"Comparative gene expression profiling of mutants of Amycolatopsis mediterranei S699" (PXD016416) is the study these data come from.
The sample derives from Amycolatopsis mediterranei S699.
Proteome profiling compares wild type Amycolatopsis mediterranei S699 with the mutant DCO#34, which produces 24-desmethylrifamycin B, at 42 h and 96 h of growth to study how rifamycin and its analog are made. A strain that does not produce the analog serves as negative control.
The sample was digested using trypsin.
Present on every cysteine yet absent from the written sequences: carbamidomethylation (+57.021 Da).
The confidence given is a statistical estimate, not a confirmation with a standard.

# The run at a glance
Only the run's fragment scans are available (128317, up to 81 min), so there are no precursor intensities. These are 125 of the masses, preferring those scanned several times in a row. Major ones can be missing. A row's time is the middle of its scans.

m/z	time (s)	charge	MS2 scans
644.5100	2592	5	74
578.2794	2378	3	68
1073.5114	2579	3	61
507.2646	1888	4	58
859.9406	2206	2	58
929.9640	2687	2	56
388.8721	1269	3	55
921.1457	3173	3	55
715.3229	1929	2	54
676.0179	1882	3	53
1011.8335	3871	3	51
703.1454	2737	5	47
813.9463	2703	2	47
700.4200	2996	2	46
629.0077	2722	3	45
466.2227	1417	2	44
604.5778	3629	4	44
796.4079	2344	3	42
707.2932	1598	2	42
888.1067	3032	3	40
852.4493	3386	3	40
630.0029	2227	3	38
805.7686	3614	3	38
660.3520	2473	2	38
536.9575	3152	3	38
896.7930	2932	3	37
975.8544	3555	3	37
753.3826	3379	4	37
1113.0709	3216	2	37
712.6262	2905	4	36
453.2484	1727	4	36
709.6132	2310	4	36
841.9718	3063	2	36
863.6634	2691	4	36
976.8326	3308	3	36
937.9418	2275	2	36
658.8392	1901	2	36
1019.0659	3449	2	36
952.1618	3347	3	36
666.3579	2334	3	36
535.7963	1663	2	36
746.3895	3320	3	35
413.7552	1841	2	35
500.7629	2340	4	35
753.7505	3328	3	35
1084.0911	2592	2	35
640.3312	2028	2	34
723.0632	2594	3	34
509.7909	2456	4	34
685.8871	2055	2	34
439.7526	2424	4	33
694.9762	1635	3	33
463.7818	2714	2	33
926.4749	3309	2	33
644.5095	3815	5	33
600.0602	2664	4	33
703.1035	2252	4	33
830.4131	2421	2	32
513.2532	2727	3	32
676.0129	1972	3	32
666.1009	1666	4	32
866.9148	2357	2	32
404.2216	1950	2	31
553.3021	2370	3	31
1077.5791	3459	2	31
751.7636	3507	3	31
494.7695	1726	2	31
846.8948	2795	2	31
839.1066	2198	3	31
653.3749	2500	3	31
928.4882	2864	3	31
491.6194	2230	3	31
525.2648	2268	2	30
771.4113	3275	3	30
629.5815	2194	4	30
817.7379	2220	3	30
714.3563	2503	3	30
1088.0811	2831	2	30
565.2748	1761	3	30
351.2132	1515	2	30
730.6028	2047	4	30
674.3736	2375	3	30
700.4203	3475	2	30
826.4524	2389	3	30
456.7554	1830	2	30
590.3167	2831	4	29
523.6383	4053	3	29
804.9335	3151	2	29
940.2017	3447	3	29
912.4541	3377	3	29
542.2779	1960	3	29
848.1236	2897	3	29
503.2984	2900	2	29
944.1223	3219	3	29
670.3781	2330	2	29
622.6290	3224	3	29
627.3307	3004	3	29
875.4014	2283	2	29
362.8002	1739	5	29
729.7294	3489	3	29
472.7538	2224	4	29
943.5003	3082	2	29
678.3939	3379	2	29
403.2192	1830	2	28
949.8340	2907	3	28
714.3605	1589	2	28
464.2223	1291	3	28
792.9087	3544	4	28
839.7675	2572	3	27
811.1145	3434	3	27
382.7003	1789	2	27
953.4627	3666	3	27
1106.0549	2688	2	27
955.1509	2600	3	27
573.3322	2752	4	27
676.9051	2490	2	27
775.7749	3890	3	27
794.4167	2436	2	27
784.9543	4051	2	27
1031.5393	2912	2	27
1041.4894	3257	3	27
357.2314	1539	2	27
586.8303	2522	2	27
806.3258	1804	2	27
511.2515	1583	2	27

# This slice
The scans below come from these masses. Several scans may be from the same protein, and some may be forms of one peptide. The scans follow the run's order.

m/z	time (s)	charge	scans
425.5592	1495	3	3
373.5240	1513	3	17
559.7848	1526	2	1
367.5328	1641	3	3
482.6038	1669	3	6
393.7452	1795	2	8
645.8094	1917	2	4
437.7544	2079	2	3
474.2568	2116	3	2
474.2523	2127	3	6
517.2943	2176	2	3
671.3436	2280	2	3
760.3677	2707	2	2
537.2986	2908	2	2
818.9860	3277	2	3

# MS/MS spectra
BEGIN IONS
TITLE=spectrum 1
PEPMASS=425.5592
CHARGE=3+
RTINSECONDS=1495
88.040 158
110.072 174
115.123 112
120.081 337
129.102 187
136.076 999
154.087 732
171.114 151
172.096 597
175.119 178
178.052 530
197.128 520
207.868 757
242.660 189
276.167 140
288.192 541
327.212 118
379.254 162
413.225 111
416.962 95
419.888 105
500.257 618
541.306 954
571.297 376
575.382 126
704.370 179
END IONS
Assignments: 175.119: y1 +R | 276.167: y2 +T | 413.225: y3 +H | 500.257: y4 +S | 571.297: y5 +A | 327.212: b3 +RVA | 541.306: b5 +VD | 704.370: b6 +Y | 120.081: b2-NH3(2+) | 419.888: p-NH3(3+) | 171.114: internal-VA | 88.040: imm. D | 110.072: imm. H | 136.076: imm. Y
Candidate sequences:
  RVAVDYASHTR 99%

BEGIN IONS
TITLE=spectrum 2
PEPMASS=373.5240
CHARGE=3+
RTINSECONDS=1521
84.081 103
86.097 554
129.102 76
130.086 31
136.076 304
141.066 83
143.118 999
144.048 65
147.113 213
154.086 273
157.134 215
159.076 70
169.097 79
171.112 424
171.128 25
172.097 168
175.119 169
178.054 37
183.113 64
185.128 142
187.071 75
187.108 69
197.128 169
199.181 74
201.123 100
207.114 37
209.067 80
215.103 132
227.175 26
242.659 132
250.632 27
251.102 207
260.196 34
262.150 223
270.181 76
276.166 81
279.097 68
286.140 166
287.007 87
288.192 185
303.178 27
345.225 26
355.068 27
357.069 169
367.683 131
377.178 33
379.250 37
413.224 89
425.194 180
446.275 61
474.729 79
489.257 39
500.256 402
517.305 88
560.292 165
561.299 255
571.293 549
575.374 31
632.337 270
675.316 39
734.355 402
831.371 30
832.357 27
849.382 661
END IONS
Against scan 1, this peptide measures about 156.11 Da lighter. Shared peaks include that scan's y1, y2, y3, y4 and y5. Moved by the same mass: scan 1's b3 to 171.112 (b2 here).
Assignments: 175.119: y1 +R | 276.166: y2 +T | 413.224: y3 +H | 207.114: y3(2+) | 500.256: y4 +S | 250.632: y4(2+) | 571.293: y5 +A | 734.355: y6 +Y | 367.683: y6(2+) | 849.382: y7 +D | 425.194: y7(2+) | 474.729: y8(2+) +V | 171.112: b2 +VA | 270.181: b3 +V | 831.371: y7-H2O | 832.357: y7-NH3 | 143.118: a2 | 141.066: internal-AS-H2O | 159.076: internal-AS | 187.108: internal-VD-CO | 215.103: internal-VD | 251.102: internal-DY-CO | 279.097: internal-DY | 286.140: internal-AVD | 136.076: imm. Y
Candidate sequences:
  VAVDYASHTR 99%

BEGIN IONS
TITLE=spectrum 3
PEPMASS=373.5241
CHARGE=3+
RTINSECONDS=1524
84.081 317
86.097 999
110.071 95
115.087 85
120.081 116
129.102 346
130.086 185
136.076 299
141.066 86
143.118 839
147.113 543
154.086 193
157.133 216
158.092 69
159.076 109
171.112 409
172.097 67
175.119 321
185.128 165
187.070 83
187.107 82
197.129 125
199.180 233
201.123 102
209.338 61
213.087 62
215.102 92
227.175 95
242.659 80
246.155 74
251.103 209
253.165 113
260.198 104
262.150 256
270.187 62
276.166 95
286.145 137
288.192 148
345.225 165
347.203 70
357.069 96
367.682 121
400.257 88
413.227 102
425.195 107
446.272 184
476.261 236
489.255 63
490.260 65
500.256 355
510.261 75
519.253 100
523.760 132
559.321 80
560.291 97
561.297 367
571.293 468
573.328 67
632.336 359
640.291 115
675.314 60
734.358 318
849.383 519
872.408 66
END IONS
The same precursor as scan 2 and at about the same time. Shared peaks include that scan's y2, y3, y4, y5, y6, y6(2+), y7 and y7(2+).
Assignments: 175.119: y1 +R | 276.166: y2 +T | 413.227: y3 +H | 500.256: y4 +S | 571.293: y5 +A | 734.358: y6 +Y | 367.682: y6(2+) | 849.383: y7 +D | 425.195: y7(2+) | 171.112: b2 +VA | 158.092: y1-NH3 | 143.118: a2 | 110.071: imm. H | 136.076: imm. Y
Candidate sequences:
  VAVDYASHTR 99%

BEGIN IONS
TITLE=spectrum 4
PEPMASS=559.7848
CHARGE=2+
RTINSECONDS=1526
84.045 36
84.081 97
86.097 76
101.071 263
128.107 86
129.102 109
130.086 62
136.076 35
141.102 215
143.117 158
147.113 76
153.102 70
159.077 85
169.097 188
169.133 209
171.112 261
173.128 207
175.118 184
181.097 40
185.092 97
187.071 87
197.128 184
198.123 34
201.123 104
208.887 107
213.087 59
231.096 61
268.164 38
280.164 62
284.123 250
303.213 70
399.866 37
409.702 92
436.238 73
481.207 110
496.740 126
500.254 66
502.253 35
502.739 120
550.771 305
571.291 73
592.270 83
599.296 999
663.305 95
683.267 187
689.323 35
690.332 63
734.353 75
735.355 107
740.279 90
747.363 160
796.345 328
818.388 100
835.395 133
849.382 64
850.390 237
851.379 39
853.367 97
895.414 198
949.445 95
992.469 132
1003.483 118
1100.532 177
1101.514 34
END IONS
Same neutral mass as scan 3, in a different charge state and at about the same time. Recurring here: scan 3's b2, y1, y4, y5, y6 and y7.
Assignments: 175.118: y1 +R | 500.254: y4 +SHT | 571.291: y5 +A | 734.353: y6 +Y | 849.382: y7 +D | 171.112: b2 +VA | 153.102: b2-H2O | 143.117: a2 | 550.771: p-H2O(2+) | 136.076: imm. Y
Candidate sequences:
  VAVDYASHTR 99%

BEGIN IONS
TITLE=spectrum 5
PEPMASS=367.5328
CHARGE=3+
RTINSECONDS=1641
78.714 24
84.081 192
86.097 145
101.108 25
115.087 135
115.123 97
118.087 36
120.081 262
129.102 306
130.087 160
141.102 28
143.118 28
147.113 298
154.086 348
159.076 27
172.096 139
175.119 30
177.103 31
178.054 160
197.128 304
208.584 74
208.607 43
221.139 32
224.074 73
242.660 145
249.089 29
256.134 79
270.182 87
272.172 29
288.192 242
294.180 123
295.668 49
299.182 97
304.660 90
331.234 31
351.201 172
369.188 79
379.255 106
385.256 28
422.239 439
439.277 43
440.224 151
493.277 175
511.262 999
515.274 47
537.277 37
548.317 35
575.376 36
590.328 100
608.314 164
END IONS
Assignments: 147.113: y1 +K | 294.180: y2 +F | 351.201: y3 +G | 422.239: y4 +A | 493.277: y5 +A | 590.328: y6 +P | 295.668: y6(2+) | 515.274: y10(2+) | 299.182: b3 +AAR | 511.262: b5 +PD | 256.134: b5(2+) | 608.314: b6 +P | 304.660: b6(2+) | 129.102: y1-H2O | 130.087: y1-NH3 | 115.087: a2 | 369.188: internal-RPD | 440.224: internal-ARPD | 84.081: imm. K-NH3 | 101.108: imm. K | 120.081: imm. F
Candidate sequences:
  AARPDPAAGFK 99%

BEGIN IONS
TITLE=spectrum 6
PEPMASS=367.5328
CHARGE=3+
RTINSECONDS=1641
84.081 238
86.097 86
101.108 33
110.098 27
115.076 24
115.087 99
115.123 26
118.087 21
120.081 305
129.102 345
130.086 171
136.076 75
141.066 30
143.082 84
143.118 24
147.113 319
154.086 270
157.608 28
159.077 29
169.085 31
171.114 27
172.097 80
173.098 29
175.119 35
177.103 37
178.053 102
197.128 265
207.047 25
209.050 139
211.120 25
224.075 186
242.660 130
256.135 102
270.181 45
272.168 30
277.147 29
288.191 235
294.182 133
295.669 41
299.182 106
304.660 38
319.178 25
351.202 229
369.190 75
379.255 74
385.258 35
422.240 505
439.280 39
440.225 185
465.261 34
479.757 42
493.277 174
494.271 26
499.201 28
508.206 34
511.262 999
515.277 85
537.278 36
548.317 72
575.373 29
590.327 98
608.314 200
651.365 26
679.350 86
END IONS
Same precursor as scan 5 and at about the same time. The peaks in common include scan 5's y1, y2, y3, y4, y5, y6, y6(2+) and y10(2+).
Assignments: 147.113: y1 +K | 294.182: y2 +F | 351.202: y3 +G | 422.240: y4 +A | 493.277: y5 +A | 590.327: y6 +P | 295.669: y6(2+) | 479.757: y9(2+) +RPD | 515.277: y10(2+) +A | 143.082: b2 +AA | 299.182: b3 +R | 511.262: b5 +PD | 256.135: b5(2+) | 608.314: b6 +P | 304.660: b6(2+) | 679.350: b7 +A | 129.102: y1-H2O | 130.086: y1-NH3 | 115.087: a2 | 369.190: internal-RPD | 440.225: internal-ARPD | 84.081: imm. K-NH3 | 101.108: imm. K | 120.081: imm. F
Candidate sequences:
  AARPDPAAGFK 99%

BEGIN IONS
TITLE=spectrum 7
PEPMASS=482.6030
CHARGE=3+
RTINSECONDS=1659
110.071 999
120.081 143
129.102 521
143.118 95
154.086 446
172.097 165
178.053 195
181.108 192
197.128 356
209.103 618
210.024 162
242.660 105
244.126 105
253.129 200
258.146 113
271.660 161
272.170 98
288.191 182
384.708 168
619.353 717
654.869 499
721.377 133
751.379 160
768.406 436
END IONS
Assignments: 272.170: y2 +PR | 271.660: y4(2+) +NR | 768.406: y6 +PE | 384.708: y6(2+) | 619.353: y11(2+) | 654.869: y12(2+) +A | 209.103: b2 +HA | 751.379: y6-NH3 | 181.108: a2 | 197.128: internal-VP | 110.071: imm. H
Candidate sequences:
  HATGVLVPENRPR 90%

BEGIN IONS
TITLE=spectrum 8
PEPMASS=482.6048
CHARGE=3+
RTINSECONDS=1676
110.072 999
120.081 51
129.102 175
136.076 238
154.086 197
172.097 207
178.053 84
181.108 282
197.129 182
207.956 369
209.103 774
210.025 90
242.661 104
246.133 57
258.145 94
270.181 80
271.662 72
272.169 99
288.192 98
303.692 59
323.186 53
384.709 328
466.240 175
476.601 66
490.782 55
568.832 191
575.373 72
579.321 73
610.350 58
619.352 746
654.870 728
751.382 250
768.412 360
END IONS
The same precursor as scan 7 and at about the same time. The peaks in common include scan 7's b2, y2, y4(2+), y6, y6(2+), y11(2+) and y12(2+).
Assignments: 272.169: y2 +PR | 271.662: y4(2+) +NR | 768.412: y6 +PE | 384.709: y6(2+) | 490.782: y8(2+) +LV | 568.832: y10(2+) +GV | 619.352: y11(2+) +T | 654.870: y12(2+) +A | 209.103: b2 +HA | 466.240: b5 +TGV | 579.321: b6 +L | 751.382: y6-NH3 | 610.350: y11-H2O(2+) | 181.108: a2 | 476.601: p-H2O(3+) | 197.129: internal-VP | 258.145: internal-TGV | 270.181: internal-GVL | 110.072: imm. H
Candidate sequences:
  HATGVLVPENRPR 99%

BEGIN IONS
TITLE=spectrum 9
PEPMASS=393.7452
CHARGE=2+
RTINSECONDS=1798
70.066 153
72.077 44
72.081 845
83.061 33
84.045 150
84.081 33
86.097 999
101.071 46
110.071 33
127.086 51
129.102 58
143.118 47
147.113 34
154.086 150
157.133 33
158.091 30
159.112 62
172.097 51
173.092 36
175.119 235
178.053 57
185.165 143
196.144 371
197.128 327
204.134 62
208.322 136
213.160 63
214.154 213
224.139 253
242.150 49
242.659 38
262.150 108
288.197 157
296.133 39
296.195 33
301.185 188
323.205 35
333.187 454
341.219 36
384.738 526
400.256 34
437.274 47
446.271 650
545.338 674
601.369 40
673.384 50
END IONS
Assignments: 175.119: y1 +R | 262.150: y2 +S | 333.187: y3 +A | 446.271: y4 +L | 545.338: y5 +V | 242.150: b2 +QL | 341.219: b3 +V | 158.091: y1-NH3 | 224.139: b2-H2O | 323.205: b3-H2O | 437.274: b4-NH3 | 101.071: a1 | 214.154: a2 | 384.738: p-H2O(2+) | 185.165: internal-LV-CO | 213.160: internal-LV | 72.081: imm. V | 84.045: imm. Q-NH3 | 86.097: imm. L/I
Candidate sequences:
  QLVLASR 99%

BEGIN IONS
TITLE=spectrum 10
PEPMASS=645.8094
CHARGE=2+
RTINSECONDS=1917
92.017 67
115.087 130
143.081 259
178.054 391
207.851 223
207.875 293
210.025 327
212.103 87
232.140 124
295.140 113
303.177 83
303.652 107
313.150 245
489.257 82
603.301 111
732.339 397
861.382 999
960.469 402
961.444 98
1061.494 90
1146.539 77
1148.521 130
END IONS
Assignments: 232.140: y2 +GR | 303.177: y3 +A | 489.257: y4 +W | 603.301: y5 +N | 732.339: y6 +E | 861.382: y7 +E | 960.469: y8 +V | 1061.494: y9 +T | 1148.521: y10 +S | 143.081: b2 +AA | 212.103: b3-H2O | 313.150: b4-H2O | 115.087: a2
Candidate sequences:
  AASTVEENWAGR 99%

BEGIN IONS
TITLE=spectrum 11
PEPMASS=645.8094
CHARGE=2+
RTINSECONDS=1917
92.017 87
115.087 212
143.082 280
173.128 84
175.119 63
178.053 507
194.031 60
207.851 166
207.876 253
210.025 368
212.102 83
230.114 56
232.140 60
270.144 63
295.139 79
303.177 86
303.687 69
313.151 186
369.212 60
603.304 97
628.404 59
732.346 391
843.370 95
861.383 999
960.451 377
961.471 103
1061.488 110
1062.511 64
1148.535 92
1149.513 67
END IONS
The same precursor as scan 10 and at about the same time. Shared peaks include scan 10's y2, y3, y5, y6, y7, y8, y9 and y10.
Assignments: 175.119: y1 +R | 232.140: y2 +G | 303.177: y3 +A | 603.304: y5 +NW | 732.346: y6 +E | 861.383: y7 +E | 960.451: y8 +V | 1061.488: y9 +T | 1148.535: y10 +S | 143.082: b2 +AA | 230.114: b3 +S | 843.370: y7-H2O | 212.102: b3-H2O | 313.151: b4-H2O | 115.087: a2
Candidate sequences:
  AASTVEENWAGR 99%

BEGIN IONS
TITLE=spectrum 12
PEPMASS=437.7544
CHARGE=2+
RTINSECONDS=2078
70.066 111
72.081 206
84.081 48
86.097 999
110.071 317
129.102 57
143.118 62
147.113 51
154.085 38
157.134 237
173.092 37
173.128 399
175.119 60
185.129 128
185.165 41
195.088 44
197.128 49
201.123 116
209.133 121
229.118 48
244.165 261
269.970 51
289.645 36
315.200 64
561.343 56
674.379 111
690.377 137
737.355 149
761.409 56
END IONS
Assignments: 147.113: y1 +K | 244.165: y2 +P | 315.200: y3 +A | 561.343: y5 +VF | 690.377: y6 +E | 761.409: y7 +A | 185.129: b2 +LA | 129.102: y1-H2O | 157.134: a2 | 201.123: internal-EV-CO | 229.118: internal-EV | 70.066: imm. P | 72.081: imm. V | 84.081: imm. K-NH3 | 86.097: imm. L/I
Candidate sequences:
  LAEVFAPK 99%

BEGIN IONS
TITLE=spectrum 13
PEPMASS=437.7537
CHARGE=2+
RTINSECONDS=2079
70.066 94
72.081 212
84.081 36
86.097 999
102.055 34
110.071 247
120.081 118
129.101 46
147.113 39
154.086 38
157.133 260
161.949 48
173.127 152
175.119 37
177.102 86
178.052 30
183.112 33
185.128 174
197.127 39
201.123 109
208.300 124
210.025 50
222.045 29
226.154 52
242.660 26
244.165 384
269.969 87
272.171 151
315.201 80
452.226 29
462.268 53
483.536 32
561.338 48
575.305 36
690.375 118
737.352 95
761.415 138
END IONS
The same precursor as scan 12 and at about the same time. Shared peaks include scan 12's b2, y1, y2, y3, y5, y6 and y7.
Assignments: 147.113: y1 +K | 244.165: y2 +P | 315.201: y3 +A | 462.268: y4 +F | 561.338: y5 +V | 690.375: y6 +E | 761.415: y7 +A | 185.128: b2 +LA | 129.101: y1-H2O | 226.154: y2-H2O | 157.133: a2 | 70.066: imm. P | 72.081: imm. V | 84.081: imm. K-NH3 | 86.097: imm. L/I | 102.055: imm. E | 120.081: imm. F
Candidate sequences:
  LAEVFAPK 99%

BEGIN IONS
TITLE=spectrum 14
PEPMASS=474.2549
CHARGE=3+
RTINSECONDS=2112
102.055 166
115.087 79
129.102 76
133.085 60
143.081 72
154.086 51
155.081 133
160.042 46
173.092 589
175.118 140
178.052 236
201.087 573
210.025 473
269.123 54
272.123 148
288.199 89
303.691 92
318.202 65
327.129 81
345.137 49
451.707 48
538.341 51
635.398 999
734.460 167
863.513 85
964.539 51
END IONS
Assignments: 175.118: y1 +R | 288.199: y2 +L | 538.341: y4 +HL | 635.398: y5 +P | 318.202: y5(2+) | 734.460: y6 +V | 863.513: y7 +E | 964.539: y8 +T | 201.087: b2 +AE | 272.123: b3 +A | 173.092: a2 | 115.087: internal-AA-CO | 143.081: internal-AA | 345.137: internal-GGTE | 102.055: imm. E
Candidate sequences:
  AEAAGGTEVPHLLR 99%

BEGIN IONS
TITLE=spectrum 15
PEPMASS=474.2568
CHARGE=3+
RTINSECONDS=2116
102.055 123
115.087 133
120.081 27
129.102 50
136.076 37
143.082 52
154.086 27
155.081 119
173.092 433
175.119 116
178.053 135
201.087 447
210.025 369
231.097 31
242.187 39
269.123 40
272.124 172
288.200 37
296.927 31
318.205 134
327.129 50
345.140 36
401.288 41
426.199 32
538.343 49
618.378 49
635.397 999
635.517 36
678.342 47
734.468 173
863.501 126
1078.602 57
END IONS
The same precursor as scan 14 and at about the same time. Recurring here: that scan's b3, y1, y2, y4, y5, y5(2+), y6 and y7.
Assignments: 175.119: y1 +R | 288.200: y2 +L | 401.288: y3 +L | 538.343: y4 +H | 635.397: y5 +P | 318.205: y5(2+) | 734.468: y6 +V | 863.501: y7 +E | 1078.602: y10 +GGT | 201.087: b2 +AE | 272.124: b3 +A | 618.378: y5-NH3 | 173.092: a2 | 115.087: internal-AA-CO | 143.082: internal-AA | 231.097: internal-TE | 345.140: internal-GGTE | 102.055: imm. E
Candidate sequences:
  AEAAGGTEVPHLLR 99%

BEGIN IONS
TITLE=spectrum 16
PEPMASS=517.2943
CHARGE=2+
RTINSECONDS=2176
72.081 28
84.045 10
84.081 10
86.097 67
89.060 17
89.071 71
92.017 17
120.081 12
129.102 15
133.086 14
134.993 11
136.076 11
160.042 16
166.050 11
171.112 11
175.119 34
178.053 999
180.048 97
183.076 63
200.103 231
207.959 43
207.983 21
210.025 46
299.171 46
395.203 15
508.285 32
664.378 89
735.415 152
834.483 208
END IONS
Assignments: 175.119: y1 +R | 395.203: y3 +GY | 508.285: y4 +L | 664.378: y6 +GV | 735.415: y7 +A | 834.483: y8 +V | 200.103: b2 +AQ | 299.171: b3 +V | 183.076: b2-NH3 | 171.112: internal-VA | 72.081: imm. V | 84.045: imm. Q-NH3 | 86.097: imm. L/I | 136.076: imm. Y
Candidate sequences:
  AQVAGVLGYR 99%

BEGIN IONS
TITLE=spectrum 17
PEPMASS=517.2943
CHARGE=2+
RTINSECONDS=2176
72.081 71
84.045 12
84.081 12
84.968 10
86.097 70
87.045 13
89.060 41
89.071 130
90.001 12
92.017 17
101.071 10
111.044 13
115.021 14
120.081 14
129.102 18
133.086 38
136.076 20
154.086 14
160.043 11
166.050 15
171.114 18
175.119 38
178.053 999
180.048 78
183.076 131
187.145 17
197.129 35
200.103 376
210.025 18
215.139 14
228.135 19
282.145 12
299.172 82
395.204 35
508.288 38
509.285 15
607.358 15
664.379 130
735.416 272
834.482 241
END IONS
The same precursor as scan 16 and at about the same time. The peaks in common include that scan's b2, b3, y1, y3, y4, y6, y7 and y8.
Assignments: 175.119: y1 +R | 395.204: y3 +GY | 508.288: y4 +L | 607.358: y5 +V | 664.379: y6 +G | 735.416: y7 +A | 834.482: y8 +V | 200.103: b2 +AQ | 299.172: b3 +V | 183.076: b2-NH3 | 282.145: b3-NH3 | 171.114: internal-VA | 228.135: internal-QV | 72.081: imm. V | 84.045: imm. Q-NH3 | 86.097: imm. L/I | 101.071: imm. Q | 136.076: imm. Y
Candidate sequences:
  AQVAGVLGYR 99%

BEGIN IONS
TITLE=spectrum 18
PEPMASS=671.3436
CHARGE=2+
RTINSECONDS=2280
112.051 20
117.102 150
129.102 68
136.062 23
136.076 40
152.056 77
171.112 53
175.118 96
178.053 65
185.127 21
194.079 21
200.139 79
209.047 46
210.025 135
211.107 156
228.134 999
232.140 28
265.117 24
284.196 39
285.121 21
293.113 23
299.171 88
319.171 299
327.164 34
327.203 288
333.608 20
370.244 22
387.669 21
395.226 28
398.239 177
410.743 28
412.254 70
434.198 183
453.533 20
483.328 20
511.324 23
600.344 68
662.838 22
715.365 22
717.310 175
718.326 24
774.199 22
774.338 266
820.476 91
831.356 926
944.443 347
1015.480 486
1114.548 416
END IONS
Assignments: 175.118: y1 +R | 319.171: y3 +GS | 434.198: y4 +D | 717.310: y7 +PAD | 774.338: y8 +G | 387.669: y8(2+) | 831.356: y9 +G | 944.443: y10 +L | 1015.480: y11 +A | 1114.548: y12 +V | 228.134: b2 +VQ | 327.203: b3 +V | 398.239: b4 +A | 511.324: b5 +L | 211.107: b2-NH3 | 200.139: a2 | 370.244: a4 | 483.328: a5 | 171.112: internal-VA | 185.127: internal-AL | 284.196: internal-VAL | 299.171: internal-QVA | 412.254: internal-QVAL
Candidate sequences:
  VQVALGGPADDGSR 99%

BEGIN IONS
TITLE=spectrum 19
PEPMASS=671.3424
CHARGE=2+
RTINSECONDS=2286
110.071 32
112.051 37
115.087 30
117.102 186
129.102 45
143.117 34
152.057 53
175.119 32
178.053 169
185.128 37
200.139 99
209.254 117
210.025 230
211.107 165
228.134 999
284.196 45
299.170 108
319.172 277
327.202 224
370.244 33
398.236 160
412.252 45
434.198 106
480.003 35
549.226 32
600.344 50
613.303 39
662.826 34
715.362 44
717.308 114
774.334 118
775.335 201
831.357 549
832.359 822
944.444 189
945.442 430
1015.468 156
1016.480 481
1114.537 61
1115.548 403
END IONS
Same precursor as scan 18 and at about the same time. The peaks in common include scan 18's y3, y4, y7, y8, y9, y10, y11 and y12.
Assignments: 175.119: y1 +R | 319.172: y3 +GS | 434.198: y4 +D | 549.226: y5 +D | 717.308: y7 +PA | 774.334: y8 +G | 831.357: y9 +G | 944.444: y10 +L | 1015.468: y11 +A | 1114.537: y12 +V | 228.134: b2 +VQ | 327.202: b3 +V | 398.236: b4 +A | 211.107: b2-NH3 | 200.139: a2 | 370.244: a4 | 662.826: p-NH3(2+) | 185.128: internal-AL | 284.196: internal-VAL | 299.170: internal-QVA | 412.252: internal-QVAL
Candidate sequences:
  VQVALGGPADDGSR 99%

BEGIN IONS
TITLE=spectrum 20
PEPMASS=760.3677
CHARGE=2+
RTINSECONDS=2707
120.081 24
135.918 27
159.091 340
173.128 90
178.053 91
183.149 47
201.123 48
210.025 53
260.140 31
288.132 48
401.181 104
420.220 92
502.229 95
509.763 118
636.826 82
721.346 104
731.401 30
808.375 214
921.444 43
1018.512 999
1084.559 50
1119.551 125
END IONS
Assignments: 420.220: y4 | 721.346: y7 +SVD | 808.375: y8 +S | 1018.512: y10 +PL | 509.763: y10(2+) | 1119.551: y11 +T | 401.181: b3 +VDW | 502.229: b4 +T | 173.128: internal-LS-CO | 201.123: internal-LS | 260.140: internal-WT-CO | 288.132: internal-WT | 159.091: imm. W
Candidate sequences:
  VDWTPLSSVDTSGR 90%

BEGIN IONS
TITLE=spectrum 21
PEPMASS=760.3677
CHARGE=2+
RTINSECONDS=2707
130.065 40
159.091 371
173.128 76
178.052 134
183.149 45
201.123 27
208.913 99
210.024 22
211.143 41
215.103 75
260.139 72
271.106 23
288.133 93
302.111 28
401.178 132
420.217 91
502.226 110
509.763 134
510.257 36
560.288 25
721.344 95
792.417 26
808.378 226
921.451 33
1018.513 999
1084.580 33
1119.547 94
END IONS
Same precursor as scan 20 and at about the same time. Shared peaks include that scan's b3, b4, y4, y7, y8, y10, y10(2+) and y11.
Assignments: 420.217: y4 | 721.344: y7 +SVD | 808.378: y8 +S | 921.451: y9 +L | 1018.513: y10 +P | 509.763: y10(2+) | 1119.547: y11 +T | 560.288: y11(2+) | 215.103: b2 +VD | 401.178: b3 +W | 502.226: b4 +T | 173.128: internal-LS-CO | 183.149: internal-PL-CO | 201.123: internal-LS | 211.143: internal-PL | 260.139: internal-WT-CO | 288.133: internal-WT | 302.111: internal-DW | 159.091: imm. W
Candidate sequences:
  VDWTPLSSVDTSGR 90%

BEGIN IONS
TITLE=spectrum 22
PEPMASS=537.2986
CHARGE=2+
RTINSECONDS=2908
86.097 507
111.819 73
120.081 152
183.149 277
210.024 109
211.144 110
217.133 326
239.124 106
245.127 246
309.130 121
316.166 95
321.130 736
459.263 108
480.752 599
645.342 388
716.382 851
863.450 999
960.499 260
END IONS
Assignments: 459.263: y4 | 645.342: y5 +W | 716.382: y6 +A | 863.450: y7 +F | 960.499: y8 +P | 480.752: y8(2+) | 211.144: b2 +LP | 183.149: a2 | 217.133: internal-PF-CO | 245.127: internal-PF | 316.166: internal-PFA | 86.097: imm. L/I | 120.081: imm. F
Candidate sequences:
  LPFAWNGLR 99%

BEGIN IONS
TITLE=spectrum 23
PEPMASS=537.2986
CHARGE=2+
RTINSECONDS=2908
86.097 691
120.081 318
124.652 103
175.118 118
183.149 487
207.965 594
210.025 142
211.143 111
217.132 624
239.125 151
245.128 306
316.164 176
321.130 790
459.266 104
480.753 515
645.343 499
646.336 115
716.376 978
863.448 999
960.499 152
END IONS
The same precursor as scan 22 and at about the same time. Shared peaks include that scan's b2, y4, y5, y6, y7, y8 and y8(2+).
Assignments: 175.118: y1 +R | 459.266: y4 +NGL | 645.343: y5 +W | 716.376: y6 +A | 863.448: y7 +F | 960.499: y8 +P | 480.753: y8(2+) | 211.143: b2 +LP | 183.149: a2 | 217.132: internal-PF-CO | 245.128: internal-PF | 316.164: internal-PFA | 86.097: imm. L/I | 120.081: imm. F
Candidate sequences:
  LPFAWNGLR 99%

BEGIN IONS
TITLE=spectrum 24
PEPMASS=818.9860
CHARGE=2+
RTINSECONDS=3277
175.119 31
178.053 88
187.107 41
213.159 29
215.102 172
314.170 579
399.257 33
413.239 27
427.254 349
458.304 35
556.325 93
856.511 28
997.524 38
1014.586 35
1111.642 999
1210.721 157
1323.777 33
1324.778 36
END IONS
Assignments: 175.119: y1 +R | 458.304: y4 +LAV | 856.511: y8 | 1014.586: y10 +GT | 1111.642: y11 +P | 556.325: y11(2+) | 1210.721: y12 +V | 1323.777: y13 +I | 215.102: b2 +DV | 314.170: b3 +V | 427.254: b4 +I | 187.107: a2 | 399.257: a4 | 213.159: internal-VI | 413.239: internal-VELA | 1324.778: y13 isotope
Candidate sequences:
  DVVIVPGTGLVELAVR 99%

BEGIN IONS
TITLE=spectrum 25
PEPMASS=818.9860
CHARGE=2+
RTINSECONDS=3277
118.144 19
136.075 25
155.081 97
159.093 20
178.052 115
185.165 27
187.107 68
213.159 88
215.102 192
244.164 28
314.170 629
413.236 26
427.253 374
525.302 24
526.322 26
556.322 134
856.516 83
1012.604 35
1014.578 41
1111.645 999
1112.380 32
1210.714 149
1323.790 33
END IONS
The same precursor as scan 24 and at about the same time. Shared peaks include scan 24's b3, b4, y8, y10, y11, y11(2+), y12 and y13.
Assignments: 856.516: y8 | 1014.578: y10 +GT | 1111.645: y11 +P | 556.322: y11(2+) | 1210.714: y12 +V | 1323.790: y13 +I | 215.102: b2 +DV | 314.170: b3 +V | 427.253: b4 +I | 526.322: b5 +V | 187.107: a2 | 155.081: internal-PG | 185.165: internal-VI-CO | 213.159: internal-VI | 413.236: internal-VELA | 525.302: internal-PGTGLV
Candidate sequences:
  DVVIVPGTGLVELAVR 90%

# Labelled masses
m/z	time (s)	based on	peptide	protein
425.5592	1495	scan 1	RVAVDYASHTR	6-deoxyerythronolide-B synthase (A0A9R0NRA2)
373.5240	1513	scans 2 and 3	VAVDYASHTR	6-deoxyerythronolide-B synthase (A0A9R0NRA2)
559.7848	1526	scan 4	VAVDYASHTR	6-deoxyerythronolide-B synthase (A0A9R0NRA2)
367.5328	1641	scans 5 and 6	AARPDPAAGFK	6-deoxyerythronolide-B synthase (A0A9R0NRA2)
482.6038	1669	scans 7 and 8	HATGVLVPENRPR	6-deoxyerythronolide-B synthase (A0A9R0NRA2)
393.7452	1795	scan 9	QLVLASR	6-deoxyerythronolide-B synthase (A0A9R0NRA2)
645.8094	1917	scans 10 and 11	AASTVEENWAGR	6-deoxyerythronolide-B synthase (A0A9R0NRA2)
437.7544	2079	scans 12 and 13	LAEVFAPK	6-deoxyerythronolide-B synthase (A0A9R0NRA2)
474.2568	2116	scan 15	AEAAGGTEVPHLLR	6-deoxyerythronolide-B synthase (A0A9R0NRA2)
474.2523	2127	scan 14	AEAAGGTEVPHLLR	6-deoxyerythronolide-B synthase (A0A9R0NRA2)
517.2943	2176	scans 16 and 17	AQVAGVLGYR	6-deoxyerythronolide-B synthase (A0A9R0NRA2)
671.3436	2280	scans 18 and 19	VQVALGGPADDGSR	6-deoxyerythronolide-B synthase (A0A9R0NRA2)
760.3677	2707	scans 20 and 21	VDWTPLSSVDTSGR	6-deoxyerythronolide-B synthase (A0A9R0NRA2)
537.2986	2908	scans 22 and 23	LPFAWNGLR	6-deoxyerythronolide-B synthase (A0A9R0NRA2)
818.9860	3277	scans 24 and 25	DVVIVPGTGLVELAVR	6-deoxyerythronolide-B synthase (A0A9R0NRA2)

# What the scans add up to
- Scans 1, 2, 3, 4, 5, 6, 7, 8, 9, 10, 11, 12, 13, 14, 15, 16, 17, 18, 19, 20, 21, 22, 23, 24 and 25: 13 peptides of 6-deoxyerythronolide-B synthase (RAM_03175, A0A9R0NRA2). These scans cover residues 2409-2419, 2621-2636, 2665-2678, 2695-2707, 2810-2818, 2882-2895, 3041-3051, 3081-3087, 3154-3161, 3287-3300, 3312-3323 and 3342-3351 of its 3413 residues.